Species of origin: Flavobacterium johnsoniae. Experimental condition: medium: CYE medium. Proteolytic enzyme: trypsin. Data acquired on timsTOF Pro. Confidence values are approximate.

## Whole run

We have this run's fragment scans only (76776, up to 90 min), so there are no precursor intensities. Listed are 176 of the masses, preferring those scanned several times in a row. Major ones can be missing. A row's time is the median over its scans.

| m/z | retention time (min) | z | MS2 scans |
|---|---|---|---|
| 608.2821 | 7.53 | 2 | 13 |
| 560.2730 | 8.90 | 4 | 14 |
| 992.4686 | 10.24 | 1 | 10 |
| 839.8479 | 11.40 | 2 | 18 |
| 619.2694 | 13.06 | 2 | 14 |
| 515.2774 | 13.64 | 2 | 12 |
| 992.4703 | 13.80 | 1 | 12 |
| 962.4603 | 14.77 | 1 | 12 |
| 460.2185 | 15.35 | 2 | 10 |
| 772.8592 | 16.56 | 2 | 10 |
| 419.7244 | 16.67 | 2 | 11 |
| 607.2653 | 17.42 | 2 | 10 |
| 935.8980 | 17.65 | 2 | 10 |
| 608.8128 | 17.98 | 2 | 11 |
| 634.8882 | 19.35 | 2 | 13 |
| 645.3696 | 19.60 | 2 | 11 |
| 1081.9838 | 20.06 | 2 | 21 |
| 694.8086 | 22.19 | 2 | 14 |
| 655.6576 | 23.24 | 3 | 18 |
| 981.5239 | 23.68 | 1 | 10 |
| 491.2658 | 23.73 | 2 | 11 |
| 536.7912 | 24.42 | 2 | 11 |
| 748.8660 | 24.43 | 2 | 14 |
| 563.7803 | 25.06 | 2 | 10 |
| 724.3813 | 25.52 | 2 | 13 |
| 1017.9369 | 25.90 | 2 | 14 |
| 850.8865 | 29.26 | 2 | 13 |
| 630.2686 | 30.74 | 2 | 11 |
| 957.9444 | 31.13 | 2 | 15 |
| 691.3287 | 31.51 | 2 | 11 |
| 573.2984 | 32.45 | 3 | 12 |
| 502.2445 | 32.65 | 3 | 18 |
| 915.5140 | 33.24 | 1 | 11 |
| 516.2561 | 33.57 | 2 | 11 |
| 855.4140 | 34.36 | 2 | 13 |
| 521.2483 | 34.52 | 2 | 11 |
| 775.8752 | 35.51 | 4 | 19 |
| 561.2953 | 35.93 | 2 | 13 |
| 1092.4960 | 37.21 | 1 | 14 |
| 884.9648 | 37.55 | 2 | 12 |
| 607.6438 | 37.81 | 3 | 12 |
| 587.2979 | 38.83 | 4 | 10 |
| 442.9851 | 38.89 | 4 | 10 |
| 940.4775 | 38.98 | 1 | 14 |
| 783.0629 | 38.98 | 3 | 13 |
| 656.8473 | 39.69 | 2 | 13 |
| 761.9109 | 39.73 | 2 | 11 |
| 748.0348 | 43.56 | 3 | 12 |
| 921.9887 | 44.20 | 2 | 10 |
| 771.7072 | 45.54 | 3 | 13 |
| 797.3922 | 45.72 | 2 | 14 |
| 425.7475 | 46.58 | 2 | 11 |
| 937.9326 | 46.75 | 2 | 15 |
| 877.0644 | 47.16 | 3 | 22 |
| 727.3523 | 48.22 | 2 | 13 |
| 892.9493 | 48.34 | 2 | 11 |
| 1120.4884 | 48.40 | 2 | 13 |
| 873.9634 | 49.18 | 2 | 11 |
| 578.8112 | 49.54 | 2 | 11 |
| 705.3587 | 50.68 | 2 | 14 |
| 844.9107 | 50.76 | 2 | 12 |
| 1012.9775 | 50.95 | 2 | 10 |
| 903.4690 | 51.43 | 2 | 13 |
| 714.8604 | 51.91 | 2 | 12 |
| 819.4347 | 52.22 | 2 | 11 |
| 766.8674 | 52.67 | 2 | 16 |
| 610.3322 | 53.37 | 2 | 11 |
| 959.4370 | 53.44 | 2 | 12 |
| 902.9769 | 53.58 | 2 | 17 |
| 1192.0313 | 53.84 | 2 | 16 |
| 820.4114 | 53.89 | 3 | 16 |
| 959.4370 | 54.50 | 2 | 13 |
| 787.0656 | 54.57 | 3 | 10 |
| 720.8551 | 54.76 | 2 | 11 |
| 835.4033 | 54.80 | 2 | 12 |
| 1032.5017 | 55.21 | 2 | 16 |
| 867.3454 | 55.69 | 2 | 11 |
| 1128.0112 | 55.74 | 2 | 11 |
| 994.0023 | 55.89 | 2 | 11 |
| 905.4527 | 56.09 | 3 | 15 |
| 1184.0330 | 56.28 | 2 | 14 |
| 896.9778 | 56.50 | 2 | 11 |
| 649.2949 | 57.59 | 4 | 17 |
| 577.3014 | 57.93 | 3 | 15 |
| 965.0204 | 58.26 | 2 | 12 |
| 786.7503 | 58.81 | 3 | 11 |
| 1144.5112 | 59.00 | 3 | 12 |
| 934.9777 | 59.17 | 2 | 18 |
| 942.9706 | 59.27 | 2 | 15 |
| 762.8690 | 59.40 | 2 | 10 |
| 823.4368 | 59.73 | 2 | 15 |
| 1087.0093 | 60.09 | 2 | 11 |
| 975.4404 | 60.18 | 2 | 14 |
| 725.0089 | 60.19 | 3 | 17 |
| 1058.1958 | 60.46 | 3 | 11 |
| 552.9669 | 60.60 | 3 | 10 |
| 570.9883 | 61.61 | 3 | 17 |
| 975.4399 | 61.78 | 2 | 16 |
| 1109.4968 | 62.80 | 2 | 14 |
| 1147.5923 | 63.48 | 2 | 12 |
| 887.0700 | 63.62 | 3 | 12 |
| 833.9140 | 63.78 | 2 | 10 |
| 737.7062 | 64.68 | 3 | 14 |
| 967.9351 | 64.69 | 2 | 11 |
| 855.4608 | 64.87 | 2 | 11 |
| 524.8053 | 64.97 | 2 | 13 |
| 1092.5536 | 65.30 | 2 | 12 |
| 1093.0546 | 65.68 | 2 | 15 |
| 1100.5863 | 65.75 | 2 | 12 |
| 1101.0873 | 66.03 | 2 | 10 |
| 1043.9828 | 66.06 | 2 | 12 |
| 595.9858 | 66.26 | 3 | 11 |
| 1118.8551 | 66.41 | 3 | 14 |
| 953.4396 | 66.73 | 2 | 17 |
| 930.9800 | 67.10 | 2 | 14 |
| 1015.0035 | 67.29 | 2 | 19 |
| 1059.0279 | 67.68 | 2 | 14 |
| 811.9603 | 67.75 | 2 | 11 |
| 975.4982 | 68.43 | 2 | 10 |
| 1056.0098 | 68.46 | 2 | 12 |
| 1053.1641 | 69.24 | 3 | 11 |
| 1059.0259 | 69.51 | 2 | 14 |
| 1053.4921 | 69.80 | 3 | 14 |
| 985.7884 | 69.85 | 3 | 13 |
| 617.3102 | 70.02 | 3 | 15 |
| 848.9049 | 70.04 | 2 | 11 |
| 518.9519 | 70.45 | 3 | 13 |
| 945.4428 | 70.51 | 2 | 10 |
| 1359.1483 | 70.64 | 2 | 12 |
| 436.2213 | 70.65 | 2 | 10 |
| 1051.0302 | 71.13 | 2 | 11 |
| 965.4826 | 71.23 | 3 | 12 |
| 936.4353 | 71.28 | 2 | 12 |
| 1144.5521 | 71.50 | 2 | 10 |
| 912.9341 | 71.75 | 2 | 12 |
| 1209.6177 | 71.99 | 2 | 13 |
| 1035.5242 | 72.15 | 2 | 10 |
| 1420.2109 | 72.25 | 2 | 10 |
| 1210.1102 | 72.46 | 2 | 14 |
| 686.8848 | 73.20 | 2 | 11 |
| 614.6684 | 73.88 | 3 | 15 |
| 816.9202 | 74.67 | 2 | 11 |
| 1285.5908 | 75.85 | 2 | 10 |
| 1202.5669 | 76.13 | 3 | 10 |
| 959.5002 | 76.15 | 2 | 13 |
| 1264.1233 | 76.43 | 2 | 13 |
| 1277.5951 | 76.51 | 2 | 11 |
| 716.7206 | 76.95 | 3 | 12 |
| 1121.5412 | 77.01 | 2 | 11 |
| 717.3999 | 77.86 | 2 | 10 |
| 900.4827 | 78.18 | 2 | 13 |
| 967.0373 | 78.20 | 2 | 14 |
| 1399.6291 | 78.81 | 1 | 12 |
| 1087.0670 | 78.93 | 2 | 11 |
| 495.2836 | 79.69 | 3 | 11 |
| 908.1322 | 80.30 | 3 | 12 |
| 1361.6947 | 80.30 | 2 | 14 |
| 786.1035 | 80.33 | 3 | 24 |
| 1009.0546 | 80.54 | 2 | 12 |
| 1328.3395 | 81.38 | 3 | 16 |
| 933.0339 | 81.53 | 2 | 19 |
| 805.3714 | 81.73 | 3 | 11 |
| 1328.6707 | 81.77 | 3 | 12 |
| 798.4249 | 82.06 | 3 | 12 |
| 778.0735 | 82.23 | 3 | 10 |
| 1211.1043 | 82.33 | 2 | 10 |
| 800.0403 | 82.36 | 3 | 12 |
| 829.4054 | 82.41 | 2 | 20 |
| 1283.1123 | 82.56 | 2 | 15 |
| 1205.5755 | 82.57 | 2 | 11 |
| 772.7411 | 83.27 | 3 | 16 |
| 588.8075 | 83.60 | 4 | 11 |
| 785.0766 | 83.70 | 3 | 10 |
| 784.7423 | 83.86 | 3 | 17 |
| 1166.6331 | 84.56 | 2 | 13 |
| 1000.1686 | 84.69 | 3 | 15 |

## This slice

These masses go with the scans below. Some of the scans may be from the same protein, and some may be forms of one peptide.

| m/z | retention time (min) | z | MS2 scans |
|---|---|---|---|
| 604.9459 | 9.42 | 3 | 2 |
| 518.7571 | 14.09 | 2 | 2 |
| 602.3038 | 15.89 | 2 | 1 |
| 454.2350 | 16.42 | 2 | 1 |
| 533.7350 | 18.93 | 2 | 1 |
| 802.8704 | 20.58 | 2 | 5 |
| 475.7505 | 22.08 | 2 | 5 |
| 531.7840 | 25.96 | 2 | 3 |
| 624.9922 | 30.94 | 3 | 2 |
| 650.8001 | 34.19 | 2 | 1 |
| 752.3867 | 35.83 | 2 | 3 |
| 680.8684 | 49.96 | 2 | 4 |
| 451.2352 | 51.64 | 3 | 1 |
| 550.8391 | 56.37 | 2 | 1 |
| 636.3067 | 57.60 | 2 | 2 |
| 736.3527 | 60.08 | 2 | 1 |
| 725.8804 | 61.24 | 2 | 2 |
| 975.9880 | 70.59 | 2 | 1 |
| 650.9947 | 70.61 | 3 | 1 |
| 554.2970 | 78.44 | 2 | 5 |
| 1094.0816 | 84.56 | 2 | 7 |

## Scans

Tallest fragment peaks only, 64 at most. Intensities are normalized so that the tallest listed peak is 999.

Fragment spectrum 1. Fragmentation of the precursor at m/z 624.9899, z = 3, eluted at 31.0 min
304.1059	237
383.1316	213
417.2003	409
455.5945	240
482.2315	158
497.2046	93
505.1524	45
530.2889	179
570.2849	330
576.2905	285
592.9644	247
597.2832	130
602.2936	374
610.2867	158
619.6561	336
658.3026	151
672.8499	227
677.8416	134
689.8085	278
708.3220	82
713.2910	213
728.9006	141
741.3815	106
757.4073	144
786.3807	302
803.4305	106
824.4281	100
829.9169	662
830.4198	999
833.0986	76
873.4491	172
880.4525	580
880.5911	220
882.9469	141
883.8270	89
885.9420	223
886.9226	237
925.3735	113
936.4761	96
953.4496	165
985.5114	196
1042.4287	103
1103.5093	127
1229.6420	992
Leading candidate: LTSDLNLDKNQQEQVK [90%]
From: LTXXQ motif family protein (Fjoh_1915, A5FIM4)
Explained peaks: {"y14++ isotope": 830.4198, "y10+": 1229.6420, "y14++": 829.9169, "y15++": 880.4525, "b4+": 417.2003, "b5+": 530.2889, "y7+": 873.4491, "b7+": 757.4073, "y12++": 728.9006, "y6-H2O+": 741.3815}

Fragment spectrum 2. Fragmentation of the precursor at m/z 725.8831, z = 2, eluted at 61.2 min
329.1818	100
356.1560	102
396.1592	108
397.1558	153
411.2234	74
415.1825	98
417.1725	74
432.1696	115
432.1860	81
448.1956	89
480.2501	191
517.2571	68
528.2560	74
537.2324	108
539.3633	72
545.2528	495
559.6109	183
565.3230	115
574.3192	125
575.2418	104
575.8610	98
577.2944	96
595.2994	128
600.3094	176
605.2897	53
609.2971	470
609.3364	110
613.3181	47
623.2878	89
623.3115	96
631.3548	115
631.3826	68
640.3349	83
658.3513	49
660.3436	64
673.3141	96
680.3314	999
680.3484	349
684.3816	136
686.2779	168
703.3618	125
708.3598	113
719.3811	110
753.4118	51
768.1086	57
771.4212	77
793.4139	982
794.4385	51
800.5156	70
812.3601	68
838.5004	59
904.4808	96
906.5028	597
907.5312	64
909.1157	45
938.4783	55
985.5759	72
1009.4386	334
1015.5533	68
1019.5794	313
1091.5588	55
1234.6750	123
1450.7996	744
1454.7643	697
Leading candidate: SESQLLLAEAAYR [99%]
From: Starch-binding associating with outer membrane (SAMN05444388_10230, A0A1M5IBU1)
Explained peaks: {"y6+": 680.3314, "y7+": 793.4139, "y8+": 906.5028, "b5+": 545.2528, "y5+": 609.2971, "y9+": 1019.5794, "y4+": 480.2501, "y10++": 574.3192, "y11+": 1234.6750, "b4+": 432.1696, "y10-H2O++": 565.3230, "y11-NH3++": 609.3364, "int(SQL)": 329.1818, "b6-H2O+": 640.3349, "b7+": 771.4212, "a5+": 517.2571, "b7-H2O+": 753.4118}

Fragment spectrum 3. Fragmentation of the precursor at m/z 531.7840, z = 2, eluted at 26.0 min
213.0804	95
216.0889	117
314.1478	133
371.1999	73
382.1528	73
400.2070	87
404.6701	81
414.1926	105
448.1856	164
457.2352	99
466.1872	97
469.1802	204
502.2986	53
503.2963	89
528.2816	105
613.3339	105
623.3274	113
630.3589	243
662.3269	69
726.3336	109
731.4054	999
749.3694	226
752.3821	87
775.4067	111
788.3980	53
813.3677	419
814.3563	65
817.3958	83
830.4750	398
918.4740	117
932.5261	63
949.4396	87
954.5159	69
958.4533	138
Leading candidate: MTVTQINAGK [99%]
From: Acetylornithine deacetylase (SAMN05444388_104152, A0A1M5MGL9)
Explained peaks: {"y7+": 731.4054, "y8+": 830.4750, "y6+": 630.3589, "y6-NH3+": 613.3339, "y5+": 502.2986, "b7+": 788.3980}

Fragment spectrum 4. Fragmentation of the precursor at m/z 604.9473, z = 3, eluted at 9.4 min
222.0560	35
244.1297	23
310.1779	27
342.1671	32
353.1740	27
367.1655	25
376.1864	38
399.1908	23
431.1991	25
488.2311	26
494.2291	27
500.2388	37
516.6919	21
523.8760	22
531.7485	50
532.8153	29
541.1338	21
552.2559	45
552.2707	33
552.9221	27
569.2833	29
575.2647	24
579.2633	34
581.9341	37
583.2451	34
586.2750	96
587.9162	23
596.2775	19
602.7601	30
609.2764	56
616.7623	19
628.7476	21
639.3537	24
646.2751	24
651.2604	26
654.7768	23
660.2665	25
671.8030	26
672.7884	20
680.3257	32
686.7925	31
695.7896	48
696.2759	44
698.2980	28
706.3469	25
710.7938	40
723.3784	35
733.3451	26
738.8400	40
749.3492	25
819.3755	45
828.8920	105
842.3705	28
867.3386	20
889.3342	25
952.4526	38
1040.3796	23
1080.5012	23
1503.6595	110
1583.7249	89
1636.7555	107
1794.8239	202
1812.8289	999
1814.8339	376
Leading candidate: GTASHAAHQNDDNALYK [99%]
From: Acetylornithine deacetylase (SAMN05444388_104152, A0A1M5MGL9)
Explained peaks: {"precursor+": 1812.8289, "b15+": 1503.6595, "y15-H2O+": 1636.7555, "y14+": 1583.7249, "y10++": 609.2764, "y9-H2O++": 531.7485, "b14++": 695.7896, "y15-NH3++": 819.3755, "y15+++": 552.2559, "y8+": 952.4526, "y6+": 723.3784, "y12++": 680.3257, "b14-H2O++": 686.7925, "y2+": 310.1779, "b13-H2O++": 651.2604, "y12-NH3++": 671.8030, "b10++": 488.2311, "b8+": 733.3451, "b13++": 660.2665, "b8++": 367.1655, "b9++": 431.1991, "y6-NH3+": 706.3469, "y9+": 1080.5012, "b7+": 596.2775}

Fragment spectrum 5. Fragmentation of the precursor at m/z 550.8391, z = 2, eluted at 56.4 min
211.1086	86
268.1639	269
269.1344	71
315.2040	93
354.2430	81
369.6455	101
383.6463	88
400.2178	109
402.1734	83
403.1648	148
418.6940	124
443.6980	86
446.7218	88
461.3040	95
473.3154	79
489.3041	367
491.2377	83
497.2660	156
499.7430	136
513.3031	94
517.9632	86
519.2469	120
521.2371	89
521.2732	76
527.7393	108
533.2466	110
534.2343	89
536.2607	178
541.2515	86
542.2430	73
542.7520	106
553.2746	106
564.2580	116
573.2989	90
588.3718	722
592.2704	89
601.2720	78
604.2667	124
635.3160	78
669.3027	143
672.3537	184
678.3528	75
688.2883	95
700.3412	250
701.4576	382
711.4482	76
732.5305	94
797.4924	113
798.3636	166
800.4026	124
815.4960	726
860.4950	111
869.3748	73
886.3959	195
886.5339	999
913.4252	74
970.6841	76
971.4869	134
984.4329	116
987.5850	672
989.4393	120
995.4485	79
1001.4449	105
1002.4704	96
Leading candidate: ITANLVTGALK [99%]
From: SusE outer membrane protein (SAMN05444388_101740, A0A1M5H7W5)
Explained peaks: {"y9+": 886.5339, "y8+": 815.4960, "y6+": 588.3718, "y10+": 987.5850, "y7+": 701.4576, "y5+": 489.3041, "b3-H2O+": 268.1639, "y8-H2O+": 797.4924, "b4+": 400.2178, "b5+": 513.3031}

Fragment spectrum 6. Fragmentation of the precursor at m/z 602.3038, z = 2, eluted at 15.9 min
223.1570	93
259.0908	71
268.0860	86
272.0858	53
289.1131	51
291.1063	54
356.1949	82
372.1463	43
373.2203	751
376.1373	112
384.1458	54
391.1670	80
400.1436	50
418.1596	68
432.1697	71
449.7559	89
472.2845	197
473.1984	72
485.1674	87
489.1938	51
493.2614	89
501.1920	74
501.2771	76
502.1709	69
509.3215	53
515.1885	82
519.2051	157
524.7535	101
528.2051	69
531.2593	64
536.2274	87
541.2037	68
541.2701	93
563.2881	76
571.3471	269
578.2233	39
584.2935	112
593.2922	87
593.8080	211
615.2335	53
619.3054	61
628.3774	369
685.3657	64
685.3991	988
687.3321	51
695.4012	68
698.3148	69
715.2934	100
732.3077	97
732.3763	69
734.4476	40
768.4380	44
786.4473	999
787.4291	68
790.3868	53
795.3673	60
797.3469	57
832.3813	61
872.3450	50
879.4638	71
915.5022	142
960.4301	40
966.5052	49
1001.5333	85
Leading candidate: SDSQTGGVVPTR [99%]
From: Starch-binding associating with outer membrane (SAMN05444388_10230, A0A1M5IBU1)
Explained peaks: {"y8+": 786.4473, "y7+": 685.3991, "y3+": 373.2203, "y6+": 628.3774, "y5+": 571.3471, "y4+": 472.2845, "b5+": 519.2051, "b8-NH3+": 715.2934, "b8+": 732.3077, "precursor-H2O++": 593.2922, "y10+": 1001.5333, "y3-NH3+": 356.1949, "y10++": 501.2771, "b5-H2O+": 501.1920, "int(DSQT)": 432.1697, "b5-NH3+": 502.1709, "b4+": 418.1596, "b3-H2O+": 272.0858, "b7-H2O+": 615.2335, "b4-H2O+": 400.1436, "y8-H2O+": 768.4380}

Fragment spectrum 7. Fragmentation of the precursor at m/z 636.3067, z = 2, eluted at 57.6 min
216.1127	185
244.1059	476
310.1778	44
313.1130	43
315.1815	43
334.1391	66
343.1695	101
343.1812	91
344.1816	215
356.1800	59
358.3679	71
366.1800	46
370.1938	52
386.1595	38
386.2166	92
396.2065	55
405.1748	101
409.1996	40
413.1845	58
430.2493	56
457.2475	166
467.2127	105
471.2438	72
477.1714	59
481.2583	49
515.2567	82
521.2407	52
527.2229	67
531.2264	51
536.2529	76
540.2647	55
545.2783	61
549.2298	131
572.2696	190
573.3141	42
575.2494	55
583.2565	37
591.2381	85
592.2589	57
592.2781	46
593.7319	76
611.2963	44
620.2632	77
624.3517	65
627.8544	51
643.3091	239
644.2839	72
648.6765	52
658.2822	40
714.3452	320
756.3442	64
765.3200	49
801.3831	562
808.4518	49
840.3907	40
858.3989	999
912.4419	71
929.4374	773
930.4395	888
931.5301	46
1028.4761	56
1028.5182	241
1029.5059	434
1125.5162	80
Leading candidate: GWVAGSAADFYK [99%]
From: Starch-binding associating with outer membrane (SAMN05444388_10230, A0A1M5IBU1)
Explained peaks: {"y8+": 858.3989, "y9+ isotope": 930.4395, "y9+": 929.4374, "y7+": 801.3831, "b2+": 244.1059, "y6+": 714.3452, "y10+": 1028.5182, "y5+": 643.3091, "y4+": 572.2696, "a2+": 216.1127, "y3+": 457.2475, "b3+": 343.1812, "b11+": 1125.5162, "b5+": 471.2438, "int(ADF)": 334.1391, "b4-H2O+": 396.2065, "b6-H2O+": 540.2647, "y2+": 310.1778, "b7-H2O+": 611.2963, "a3+": 315.1815, "y8-H2O+": 840.3907}

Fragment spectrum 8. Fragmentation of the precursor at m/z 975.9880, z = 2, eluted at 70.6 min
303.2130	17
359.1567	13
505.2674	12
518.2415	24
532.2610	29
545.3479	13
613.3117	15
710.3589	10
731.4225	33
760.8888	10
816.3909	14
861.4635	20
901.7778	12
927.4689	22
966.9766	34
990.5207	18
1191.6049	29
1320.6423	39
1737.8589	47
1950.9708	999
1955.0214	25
Leading candidate: TISETVETTEEWIEKR [90%]
From: Beta-ketoacyl-[acyl-carrier-protein] synthase III (fabH, A5FEX0)
Explained peaks: {"precursor+": 1950.9708, "y10+": 1320.6423, "precursor-H2O++": 966.9766, "y5+": 731.4225, "b5+": 532.2610, "y9+": 1191.6049, "y2+": 303.2130, "b6-H2O+": 613.3117, "y13-H2O++": 816.3909, "y4+": 545.3479, "y11++": 710.3589, "y12++": 760.8888}

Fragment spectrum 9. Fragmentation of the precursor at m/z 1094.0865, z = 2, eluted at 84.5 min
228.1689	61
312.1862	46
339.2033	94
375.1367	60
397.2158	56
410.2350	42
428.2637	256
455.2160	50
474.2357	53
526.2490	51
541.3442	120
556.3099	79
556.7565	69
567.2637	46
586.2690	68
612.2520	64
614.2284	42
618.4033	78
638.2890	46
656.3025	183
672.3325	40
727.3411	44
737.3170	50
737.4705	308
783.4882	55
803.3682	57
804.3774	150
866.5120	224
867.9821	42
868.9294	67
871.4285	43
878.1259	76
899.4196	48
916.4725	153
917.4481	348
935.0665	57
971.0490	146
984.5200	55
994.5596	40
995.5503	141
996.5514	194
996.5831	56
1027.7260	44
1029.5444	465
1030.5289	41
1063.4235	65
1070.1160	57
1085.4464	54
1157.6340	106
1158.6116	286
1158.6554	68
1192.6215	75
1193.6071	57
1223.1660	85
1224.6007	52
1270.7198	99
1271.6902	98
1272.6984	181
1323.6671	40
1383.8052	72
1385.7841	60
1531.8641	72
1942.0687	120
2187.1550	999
Leading candidate: SQNIILTTGTYDLIKDHVR [60%]; alternatively other [40%]
From: Transcription elongation factor GreAB (BKM63_12435, A0A1J7BSX3), if the peptide is right
Explained peaks: {"precursor+": 2187.1550, "b10+": 1029.5444, "y9+": 1158.6116, "y8+": 995.5503}

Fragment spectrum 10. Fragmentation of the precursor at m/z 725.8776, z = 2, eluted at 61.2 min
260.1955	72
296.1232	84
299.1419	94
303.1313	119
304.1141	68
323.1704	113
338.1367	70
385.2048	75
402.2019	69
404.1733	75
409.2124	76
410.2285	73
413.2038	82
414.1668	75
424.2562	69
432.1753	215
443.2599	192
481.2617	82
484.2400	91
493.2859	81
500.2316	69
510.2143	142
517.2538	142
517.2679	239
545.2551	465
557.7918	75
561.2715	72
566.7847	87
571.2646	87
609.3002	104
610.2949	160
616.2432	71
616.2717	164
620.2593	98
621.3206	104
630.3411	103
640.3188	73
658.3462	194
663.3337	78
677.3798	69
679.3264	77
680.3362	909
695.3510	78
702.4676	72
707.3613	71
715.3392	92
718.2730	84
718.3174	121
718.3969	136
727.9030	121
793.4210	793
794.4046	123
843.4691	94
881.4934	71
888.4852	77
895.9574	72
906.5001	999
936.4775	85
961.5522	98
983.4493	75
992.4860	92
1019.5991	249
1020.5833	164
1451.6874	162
The same precursor as scan 2 and at about the same time. Recurring here: scan 2's b4+, b5+, y5+, y6+, y7+, y8+ and y9+.
Leading candidate: SESQLLLAEAAYR [99%]
From: Starch-binding associating with outer membrane (SAMN05444388_10230, A0A1M5IBU1)
Explained peaks: {"y8+": 906.5001, "y6+": 680.3362, "y7+": 793.4210, "b5+": 545.2551, "y9+": 1019.5991, "b4+": 432.1753, "b6+": 658.3462, "y5+": 609.3002, "y8-H2O+": 888.4852, "y3+": 409.2124, "b4-H2O+": 414.1668, "b6-H2O+": 640.3188, "b3+": 304.1141}

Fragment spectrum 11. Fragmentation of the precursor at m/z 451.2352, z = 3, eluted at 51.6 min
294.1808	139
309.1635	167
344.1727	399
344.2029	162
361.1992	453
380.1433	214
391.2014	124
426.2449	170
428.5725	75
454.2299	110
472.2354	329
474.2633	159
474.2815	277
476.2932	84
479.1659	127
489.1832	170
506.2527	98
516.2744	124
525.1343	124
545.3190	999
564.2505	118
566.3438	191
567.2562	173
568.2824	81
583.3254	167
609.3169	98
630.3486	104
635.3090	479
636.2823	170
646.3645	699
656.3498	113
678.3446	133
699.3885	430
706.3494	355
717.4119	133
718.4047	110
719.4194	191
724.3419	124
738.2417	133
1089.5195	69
Leading candidate: KVDEYATALWR [90%]
From: Starch-binding associating with outer membrane (SAMN05444388_10230, A0A1M5IBU1)
Explained peaks: {"y4+": 545.3190, "y5+": 646.3645, "b5+": 635.3090, "y2+": 361.1992, "y6-H2O+": 699.3885, "y2-NH3+": 344.1727, "b6+": 706.3494, "b4+": 472.2354, "y3+": 474.2815, "a6+": 678.3446, "y6+": 717.4119, "b4-H2O+": 454.2299}

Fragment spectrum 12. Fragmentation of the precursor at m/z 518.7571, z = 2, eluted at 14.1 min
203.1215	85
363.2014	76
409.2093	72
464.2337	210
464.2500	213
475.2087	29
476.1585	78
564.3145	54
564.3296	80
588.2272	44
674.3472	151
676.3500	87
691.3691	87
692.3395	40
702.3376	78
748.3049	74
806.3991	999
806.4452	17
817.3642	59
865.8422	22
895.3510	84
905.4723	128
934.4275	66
Leading candidate: unidentified

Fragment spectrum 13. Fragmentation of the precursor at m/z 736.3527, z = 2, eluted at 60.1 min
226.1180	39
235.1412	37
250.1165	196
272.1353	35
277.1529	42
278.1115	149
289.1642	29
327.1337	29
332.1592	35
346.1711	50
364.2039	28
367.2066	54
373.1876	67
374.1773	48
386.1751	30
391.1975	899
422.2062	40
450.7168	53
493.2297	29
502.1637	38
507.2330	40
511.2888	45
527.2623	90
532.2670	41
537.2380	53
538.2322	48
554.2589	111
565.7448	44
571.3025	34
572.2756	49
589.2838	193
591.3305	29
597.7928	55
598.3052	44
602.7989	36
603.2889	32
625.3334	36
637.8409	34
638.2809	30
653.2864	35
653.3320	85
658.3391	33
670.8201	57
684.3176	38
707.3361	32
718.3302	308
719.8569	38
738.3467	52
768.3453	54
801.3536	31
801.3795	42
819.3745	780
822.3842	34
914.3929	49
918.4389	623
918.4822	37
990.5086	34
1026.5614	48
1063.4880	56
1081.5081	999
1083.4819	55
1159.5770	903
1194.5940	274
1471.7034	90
Leading candidate: NYLYVTEWNNR [99%]
From: Lipoprotein (SAMN05444388_105202, A0A1M5P1G2)
Explained peaks: {"y8+": 1081.5081, "b3+": 391.1975, "y6+": 819.3745, "y7+": 918.4389, "y5+": 718.3302, "y9+": 1194.5940, "a2+": 250.1165, "y4+": 589.2838, "b2+": 278.1115, "b4+": 554.2589, "precursor+": 1471.7034, "b5+": 653.3320, "b3-H2O+": 373.1876, "y10-NH3++": 670.8201, "y8-H2O+": 1063.4880, "y9++": 597.7928, "y7-H2O++": 450.7168, "b4-NH3+": 537.2380, "b3-NH3+": 374.1773, "int(YL)": 277.1529, "a5+": 625.3334, "y2-NH3+": 272.1353, "y6-H2O+": 801.3536, "y3-NH3+": 386.1751, "int(YVTE)": 493.2297, "y2+": 289.1642}

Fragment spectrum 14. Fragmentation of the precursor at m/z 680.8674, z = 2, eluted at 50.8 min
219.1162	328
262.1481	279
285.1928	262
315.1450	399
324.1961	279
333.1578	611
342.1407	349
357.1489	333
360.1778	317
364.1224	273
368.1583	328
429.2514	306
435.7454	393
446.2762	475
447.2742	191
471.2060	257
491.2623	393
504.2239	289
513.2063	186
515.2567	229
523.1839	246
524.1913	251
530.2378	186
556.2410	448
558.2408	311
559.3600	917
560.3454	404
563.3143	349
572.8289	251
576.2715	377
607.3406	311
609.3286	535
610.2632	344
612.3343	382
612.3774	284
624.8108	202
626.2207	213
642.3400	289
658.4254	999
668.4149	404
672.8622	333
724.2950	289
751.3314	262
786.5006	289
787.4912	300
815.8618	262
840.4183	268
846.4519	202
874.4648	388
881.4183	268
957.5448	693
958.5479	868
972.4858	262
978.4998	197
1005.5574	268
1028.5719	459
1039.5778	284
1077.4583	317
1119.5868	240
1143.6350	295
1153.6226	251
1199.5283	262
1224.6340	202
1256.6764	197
Leading candidate: FANAGNQVLAISR [99%]
From: Short-chain dehydrogenase (SAMN05444388_103439, A0A1M7D2M3)
Explained peaks: {"y6+": 658.4254, "y5+": 559.3600, "y9+": 957.5448, "b3+": 333.1578, "y4+": 446.2762, "y10+": 1028.5719, "b3-H2O+": 315.1450, "y11-NH3++": 563.3143, "b2+": 219.1162, "b6-NH3+": 558.2408, "y12++": 607.3406, "y4-NH3+": 429.2514, "y7+": 786.5006, "y2+": 262.1481}

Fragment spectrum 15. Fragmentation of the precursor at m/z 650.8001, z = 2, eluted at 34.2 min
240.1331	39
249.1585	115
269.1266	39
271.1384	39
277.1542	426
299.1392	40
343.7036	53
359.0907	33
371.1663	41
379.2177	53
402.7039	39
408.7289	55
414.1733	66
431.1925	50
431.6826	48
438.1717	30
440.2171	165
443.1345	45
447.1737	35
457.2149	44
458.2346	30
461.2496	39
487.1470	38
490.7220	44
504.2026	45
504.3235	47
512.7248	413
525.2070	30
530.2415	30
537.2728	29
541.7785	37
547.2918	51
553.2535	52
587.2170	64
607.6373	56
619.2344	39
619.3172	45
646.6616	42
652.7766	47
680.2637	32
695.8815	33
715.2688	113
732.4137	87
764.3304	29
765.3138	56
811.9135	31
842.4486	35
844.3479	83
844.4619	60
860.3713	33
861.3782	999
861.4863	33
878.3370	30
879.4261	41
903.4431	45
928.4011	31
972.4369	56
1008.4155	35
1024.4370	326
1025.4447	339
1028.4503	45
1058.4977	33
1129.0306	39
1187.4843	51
Leading candidate: LYYPNDEMQK [90%]
From: Starch-binding associating with outer membrane (SAMN05444388_10230, A0A1M5IBU1)
Explained peaks: {"y7+": 861.3782, "b2+": 277.1542, "y8++": 512.7248, "y8+ isotope": 1025.4447, "y8+": 1024.4370, "b3+": 440.2171, "a2+": 249.1585, "int(PNDEMQ)": 715.2688, "y7-NH3+": 844.3479, "int(PNDEM)": 587.2170, "y9+": 1187.4843, "y7++": 431.1925, "y8-NH3++": 504.2026, "b8-H2O+": 1008.4155, "b4+": 537.2728, "y6+": 764.3304}

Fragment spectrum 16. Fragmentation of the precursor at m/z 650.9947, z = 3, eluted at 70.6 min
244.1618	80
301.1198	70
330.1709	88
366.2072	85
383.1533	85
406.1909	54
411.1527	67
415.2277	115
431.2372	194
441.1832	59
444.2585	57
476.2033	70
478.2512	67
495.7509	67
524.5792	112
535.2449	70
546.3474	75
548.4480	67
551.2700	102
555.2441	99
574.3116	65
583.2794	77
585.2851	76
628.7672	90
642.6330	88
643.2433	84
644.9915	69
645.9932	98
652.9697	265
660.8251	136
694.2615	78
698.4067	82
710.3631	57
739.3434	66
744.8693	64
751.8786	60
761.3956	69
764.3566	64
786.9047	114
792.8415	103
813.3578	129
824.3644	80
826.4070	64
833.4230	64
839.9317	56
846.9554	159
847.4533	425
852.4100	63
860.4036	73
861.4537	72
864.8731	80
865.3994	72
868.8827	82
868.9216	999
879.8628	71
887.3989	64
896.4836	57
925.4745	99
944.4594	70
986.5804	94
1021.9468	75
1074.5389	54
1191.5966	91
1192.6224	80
Leading candidate: TISETVETTEEWIEKR [90%]
From: Beta-ketoacyl-[acyl-carrier-protein] synthase III (fabH, A5FEX0)
Explained peaks: {"y14++": 868.9216, "y10++": 660.8251, "y3-NH3+": 415.2277, "y15++": 925.4745, "y9+": 1191.5966, "y5++": 366.2072, "y14-NH3++": 860.4036, "b9-H2O+": 944.4594, "precursor-H2O+++": 644.9915, "y12-H2O++": 751.8786, "y11++": 710.3631}

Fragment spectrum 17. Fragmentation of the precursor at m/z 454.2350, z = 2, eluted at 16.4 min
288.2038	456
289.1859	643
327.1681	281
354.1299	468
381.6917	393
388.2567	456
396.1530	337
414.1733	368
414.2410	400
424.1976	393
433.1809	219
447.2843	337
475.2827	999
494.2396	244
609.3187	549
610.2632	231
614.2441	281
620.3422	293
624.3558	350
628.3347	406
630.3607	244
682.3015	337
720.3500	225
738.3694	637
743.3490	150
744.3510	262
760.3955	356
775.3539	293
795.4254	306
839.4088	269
Leading candidate: NGNFSVAAK [90%]
From: DNA-binding transcriptional regulator, LysR family (SAMN05444388_10954, A0A1M5RXY0)
Explained peaks: {"y5+": 475.2827, "y3+": 289.1859, "y4+": 388.2567, "b4+": 433.1809, "b8-H2O+": 743.3490}

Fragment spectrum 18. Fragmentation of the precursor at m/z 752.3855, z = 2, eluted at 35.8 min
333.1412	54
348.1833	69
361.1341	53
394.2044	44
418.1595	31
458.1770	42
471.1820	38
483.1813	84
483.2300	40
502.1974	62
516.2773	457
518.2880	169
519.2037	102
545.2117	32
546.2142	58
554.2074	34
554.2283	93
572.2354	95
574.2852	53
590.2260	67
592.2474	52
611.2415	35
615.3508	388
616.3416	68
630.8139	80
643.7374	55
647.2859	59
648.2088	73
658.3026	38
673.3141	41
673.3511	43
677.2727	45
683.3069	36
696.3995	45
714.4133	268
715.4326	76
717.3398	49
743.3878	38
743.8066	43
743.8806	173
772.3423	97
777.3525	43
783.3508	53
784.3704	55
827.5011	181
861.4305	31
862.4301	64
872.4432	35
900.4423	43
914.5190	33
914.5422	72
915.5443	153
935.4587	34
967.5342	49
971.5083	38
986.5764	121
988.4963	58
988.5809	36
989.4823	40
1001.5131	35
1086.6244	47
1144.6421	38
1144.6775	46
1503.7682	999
Leading candidate: TDGSGTASLVVPAGGSK [99%]
From: Beta-ketoacyl-[acyl-carrier-protein] synthase III (fabH, A5FEX0)
Explained peaks: {"precursor+": 1503.7682, "y6+": 516.2773, "y7+": 615.3508, "y8+": 714.4133, "y9+": 827.5011, "precursor-NH3++": 743.8806, "b6+": 519.2037, "b9-H2O+": 772.3423, "b7-H2O+": 572.2354, "y4+": 348.1833, "b11+": 988.4963, "a4+": 333.1412, "b4+": 361.1341, "y12+": 1086.6244, "b8+": 677.2727, "y8-H2O+": 696.3995, "precursor-H2O++": 743.3878, "y10+": 914.5190, "b5+": 418.1595}

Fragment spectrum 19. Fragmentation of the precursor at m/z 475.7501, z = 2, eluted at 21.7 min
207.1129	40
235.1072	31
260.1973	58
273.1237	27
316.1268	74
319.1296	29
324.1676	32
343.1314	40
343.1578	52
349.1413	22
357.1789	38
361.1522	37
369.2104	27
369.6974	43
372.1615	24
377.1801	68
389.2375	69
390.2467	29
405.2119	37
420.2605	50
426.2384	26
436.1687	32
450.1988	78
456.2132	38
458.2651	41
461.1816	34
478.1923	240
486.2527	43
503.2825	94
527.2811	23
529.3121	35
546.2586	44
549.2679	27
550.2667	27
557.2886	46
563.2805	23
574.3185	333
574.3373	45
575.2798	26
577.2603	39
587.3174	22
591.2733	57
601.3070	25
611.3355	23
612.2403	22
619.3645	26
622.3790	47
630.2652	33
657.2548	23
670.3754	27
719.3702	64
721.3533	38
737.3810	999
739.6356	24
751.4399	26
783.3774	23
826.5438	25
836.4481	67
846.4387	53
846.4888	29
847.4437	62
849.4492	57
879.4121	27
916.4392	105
Leading candidate: NVYANELK [99%]
From: Starch-binding associating with outer membrane (SAMN05444388_10230, A0A1M5IBU1)
Explained peaks: {"y6+": 737.3810, "y5+": 574.3185, "int(YANE)": 478.1923, "y4+": 503.2825, "y3+": 389.2375, "b3+": 377.1801, "y7+": 836.4481, "y6-H2O+": 719.3702, "y2+": 260.1973, "y5-NH3+": 557.2886, "y4-NH3+": 486.2527, "int(YA-CO)": 207.1129, "int(NEL)": 357.1789, "int(YA)": 235.1072}

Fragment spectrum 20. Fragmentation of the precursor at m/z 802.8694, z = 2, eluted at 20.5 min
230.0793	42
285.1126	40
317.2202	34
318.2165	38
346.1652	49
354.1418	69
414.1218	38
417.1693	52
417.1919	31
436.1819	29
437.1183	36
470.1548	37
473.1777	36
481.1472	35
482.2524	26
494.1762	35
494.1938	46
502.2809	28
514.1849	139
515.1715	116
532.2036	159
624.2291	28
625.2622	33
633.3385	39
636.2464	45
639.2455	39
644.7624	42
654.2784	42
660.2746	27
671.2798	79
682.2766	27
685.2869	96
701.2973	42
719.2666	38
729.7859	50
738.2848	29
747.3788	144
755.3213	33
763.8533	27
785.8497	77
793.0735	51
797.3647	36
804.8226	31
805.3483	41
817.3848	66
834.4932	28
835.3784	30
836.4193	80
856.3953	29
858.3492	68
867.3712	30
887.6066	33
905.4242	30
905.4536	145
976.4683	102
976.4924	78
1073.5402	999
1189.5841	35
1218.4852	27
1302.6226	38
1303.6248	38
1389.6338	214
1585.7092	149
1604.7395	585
Leading candidate: NTSNDPAASNMNAVAK [99%]
From: Starch-binding associating with outer membrane (SAMN05444388_10230, A0A1M5IBU1)
Explained peaks: {"y11+": 1073.5402, "precursor+": 1604.7395, "y14+": 1389.6338, "b5+": 532.2036, "y9+": 905.4536, "y7+": 747.3788, "b5-H2O+": 514.1849, "b5-NH3+": 515.1715, "y10+": 976.4924, "b9+": 858.3492, "y8-NH3+": 817.3848, "b4+": 417.1693, "int(ND)": 230.0793, "y6+": 633.3385, "y13+": 1302.6226, "y13+ isotope": 1303.6248, "y3+": 317.2202, "b7-H2O+": 682.2766}

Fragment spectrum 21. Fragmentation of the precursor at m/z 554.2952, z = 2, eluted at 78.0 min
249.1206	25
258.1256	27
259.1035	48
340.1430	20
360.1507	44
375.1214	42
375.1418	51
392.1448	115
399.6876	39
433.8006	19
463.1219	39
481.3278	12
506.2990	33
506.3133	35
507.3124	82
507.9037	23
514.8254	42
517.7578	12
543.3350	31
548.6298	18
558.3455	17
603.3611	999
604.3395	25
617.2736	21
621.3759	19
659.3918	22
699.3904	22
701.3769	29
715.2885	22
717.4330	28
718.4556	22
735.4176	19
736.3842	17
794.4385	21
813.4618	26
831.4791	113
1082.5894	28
Leading candidate: EFDIPFIAR [50%]; alternatively EFDIPFLAR [50%]
From: 3'-5' exonuclease (BKM63_05565, A0A1J7BUG0)
Explained peaks (best match): {"y5+": 603.3611, "b3+": 392.1448, "y7+": 831.4791, "b2-H2O+": 259.1035, "y4+": 506.3133, "y7-H2O+": 813.4618, "a2+": 249.1206}

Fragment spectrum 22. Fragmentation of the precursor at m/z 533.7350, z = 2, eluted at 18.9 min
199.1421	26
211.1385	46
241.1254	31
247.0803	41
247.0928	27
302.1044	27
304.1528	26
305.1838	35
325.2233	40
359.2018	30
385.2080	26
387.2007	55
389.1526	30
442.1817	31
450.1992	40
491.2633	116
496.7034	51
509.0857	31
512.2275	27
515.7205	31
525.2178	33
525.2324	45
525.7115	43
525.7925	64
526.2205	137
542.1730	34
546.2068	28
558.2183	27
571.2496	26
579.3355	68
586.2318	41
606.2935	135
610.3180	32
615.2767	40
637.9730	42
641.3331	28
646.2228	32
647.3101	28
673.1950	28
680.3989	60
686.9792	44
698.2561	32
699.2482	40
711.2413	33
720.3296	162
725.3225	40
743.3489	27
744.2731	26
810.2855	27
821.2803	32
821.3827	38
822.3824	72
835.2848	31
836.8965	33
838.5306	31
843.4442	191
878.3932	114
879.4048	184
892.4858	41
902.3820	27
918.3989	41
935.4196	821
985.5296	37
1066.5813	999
Leading candidate: MGGTNDWTGK [99%]
From: Starch-binding associating with outer membrane (SAMN05444388_10230, A0A1M5IBU1)
Explained peaks: {"y9+": 935.4196, "y6+": 720.3296, "y5+": 606.2935, "y4+": 491.2633, "y8+": 878.3932, "y9-NH3+": 918.3989, "y7+": 821.3827, "y3+": 305.1838, "precursor-NH3++": 525.2178, "b7-H2O+": 744.2731}

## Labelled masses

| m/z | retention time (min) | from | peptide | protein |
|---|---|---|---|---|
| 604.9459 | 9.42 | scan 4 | GTASHAAHQNDDNALYK | Acetylornithine deacetylase (A0A1M5MGL9) |
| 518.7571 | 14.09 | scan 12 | unassigned | - |
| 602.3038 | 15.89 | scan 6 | SDSQTGGVVPTR | Starch-binding associating with outer membrane (A0A1M5IBU1) |
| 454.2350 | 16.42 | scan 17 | NGNFSVAAK | DNA-binding transcriptional regulator, LysR family (A0A1M5RXY0) |
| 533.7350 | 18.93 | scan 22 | MGGTNDWTGK | Starch-binding associating with outer membrane (A0A1M5IBU1) |
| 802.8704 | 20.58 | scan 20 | NTSNDPAASNMNAVAK | Starch-binding associating with outer membrane (A0A1M5IBU1) |
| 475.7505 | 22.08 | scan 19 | NVYANELK | Starch-binding associating with outer membrane (A0A1M5IBU1) |
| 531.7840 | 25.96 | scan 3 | MTVTQINAGK | Acetylornithine deacetylase (A0A1M5MGL9) |
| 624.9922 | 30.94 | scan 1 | LTSDLNLDKNQQEQVK | LTXXQ motif family protein (A5FIM4) |
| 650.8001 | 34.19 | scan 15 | LYYPNDEMQK | Starch-binding associating with outer membrane (A0A1M5IBU1) |
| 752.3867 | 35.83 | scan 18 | TDGSGTASLVVPAGGSK | fabH |
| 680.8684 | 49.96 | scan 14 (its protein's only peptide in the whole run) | FANAGNQVLAISR | Short-chain dehydrogenase (A0A1M7D2M3) (rests on one peptide) |
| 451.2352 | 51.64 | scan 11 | KVDEYATALWR | Starch-binding associating with outer membrane (A0A1M5IBU1) |
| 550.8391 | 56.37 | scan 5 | ITANLVTGALK | SusE outer membrane protein (A0A1M5H7W5) |
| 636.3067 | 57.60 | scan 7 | GWVAGSAADFYK | Starch-binding associating with outer membrane (A0A1M5IBU1) |
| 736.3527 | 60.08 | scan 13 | NYLYVTEWNNR | Lipoprotein (A0A1M5P1G2) |
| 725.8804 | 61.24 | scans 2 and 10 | SESQLLLAEAAYR | Starch-binding associating with outer membrane (A0A1M5IBU1) |
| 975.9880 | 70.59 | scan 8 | TISETVETTEEWIEKR | fabH |
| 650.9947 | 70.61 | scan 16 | TISETVETTEEWIEKR | fabH |
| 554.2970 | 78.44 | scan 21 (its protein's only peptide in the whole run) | EFDIPFIAR (I or L uncertain) | 3'-5' exonuclease (A0A1J7BUG0) (rests on one peptide) |
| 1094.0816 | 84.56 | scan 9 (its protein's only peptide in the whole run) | SQNIILTTGTYDLIKDHVR (uncertain) | Transcription elongation factor GreAB (A0A1J7BSX3), if the peptide is right (rests on one peptide) |

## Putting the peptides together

- Scans 2, 6, 7, 10, 11, 15, 19, 20 and 22: 8 peptides of Starch-binding associating with outer membrane (SAMN05444388_10230, A0A1M5IBU1). These scans cover residues 85-103, 111-126, 359-383, 457-478 and 490-499 of its 505 residues.
- Scans 3 and 4: 2 peptides of Acetylornithine deacetylase (SAMN05444388_104152, A0A1M5MGL9). These scans cover residues 183-199 and 224-233 of its 356 residues.
- Scans 8, 16 and 18: 2 peptides of Beta-ketoacyl-[acyl-carrier-protein] synthase III (fabH, A5FEX0). These scans cover residues 21-36 and 181-197 of its 348 residues.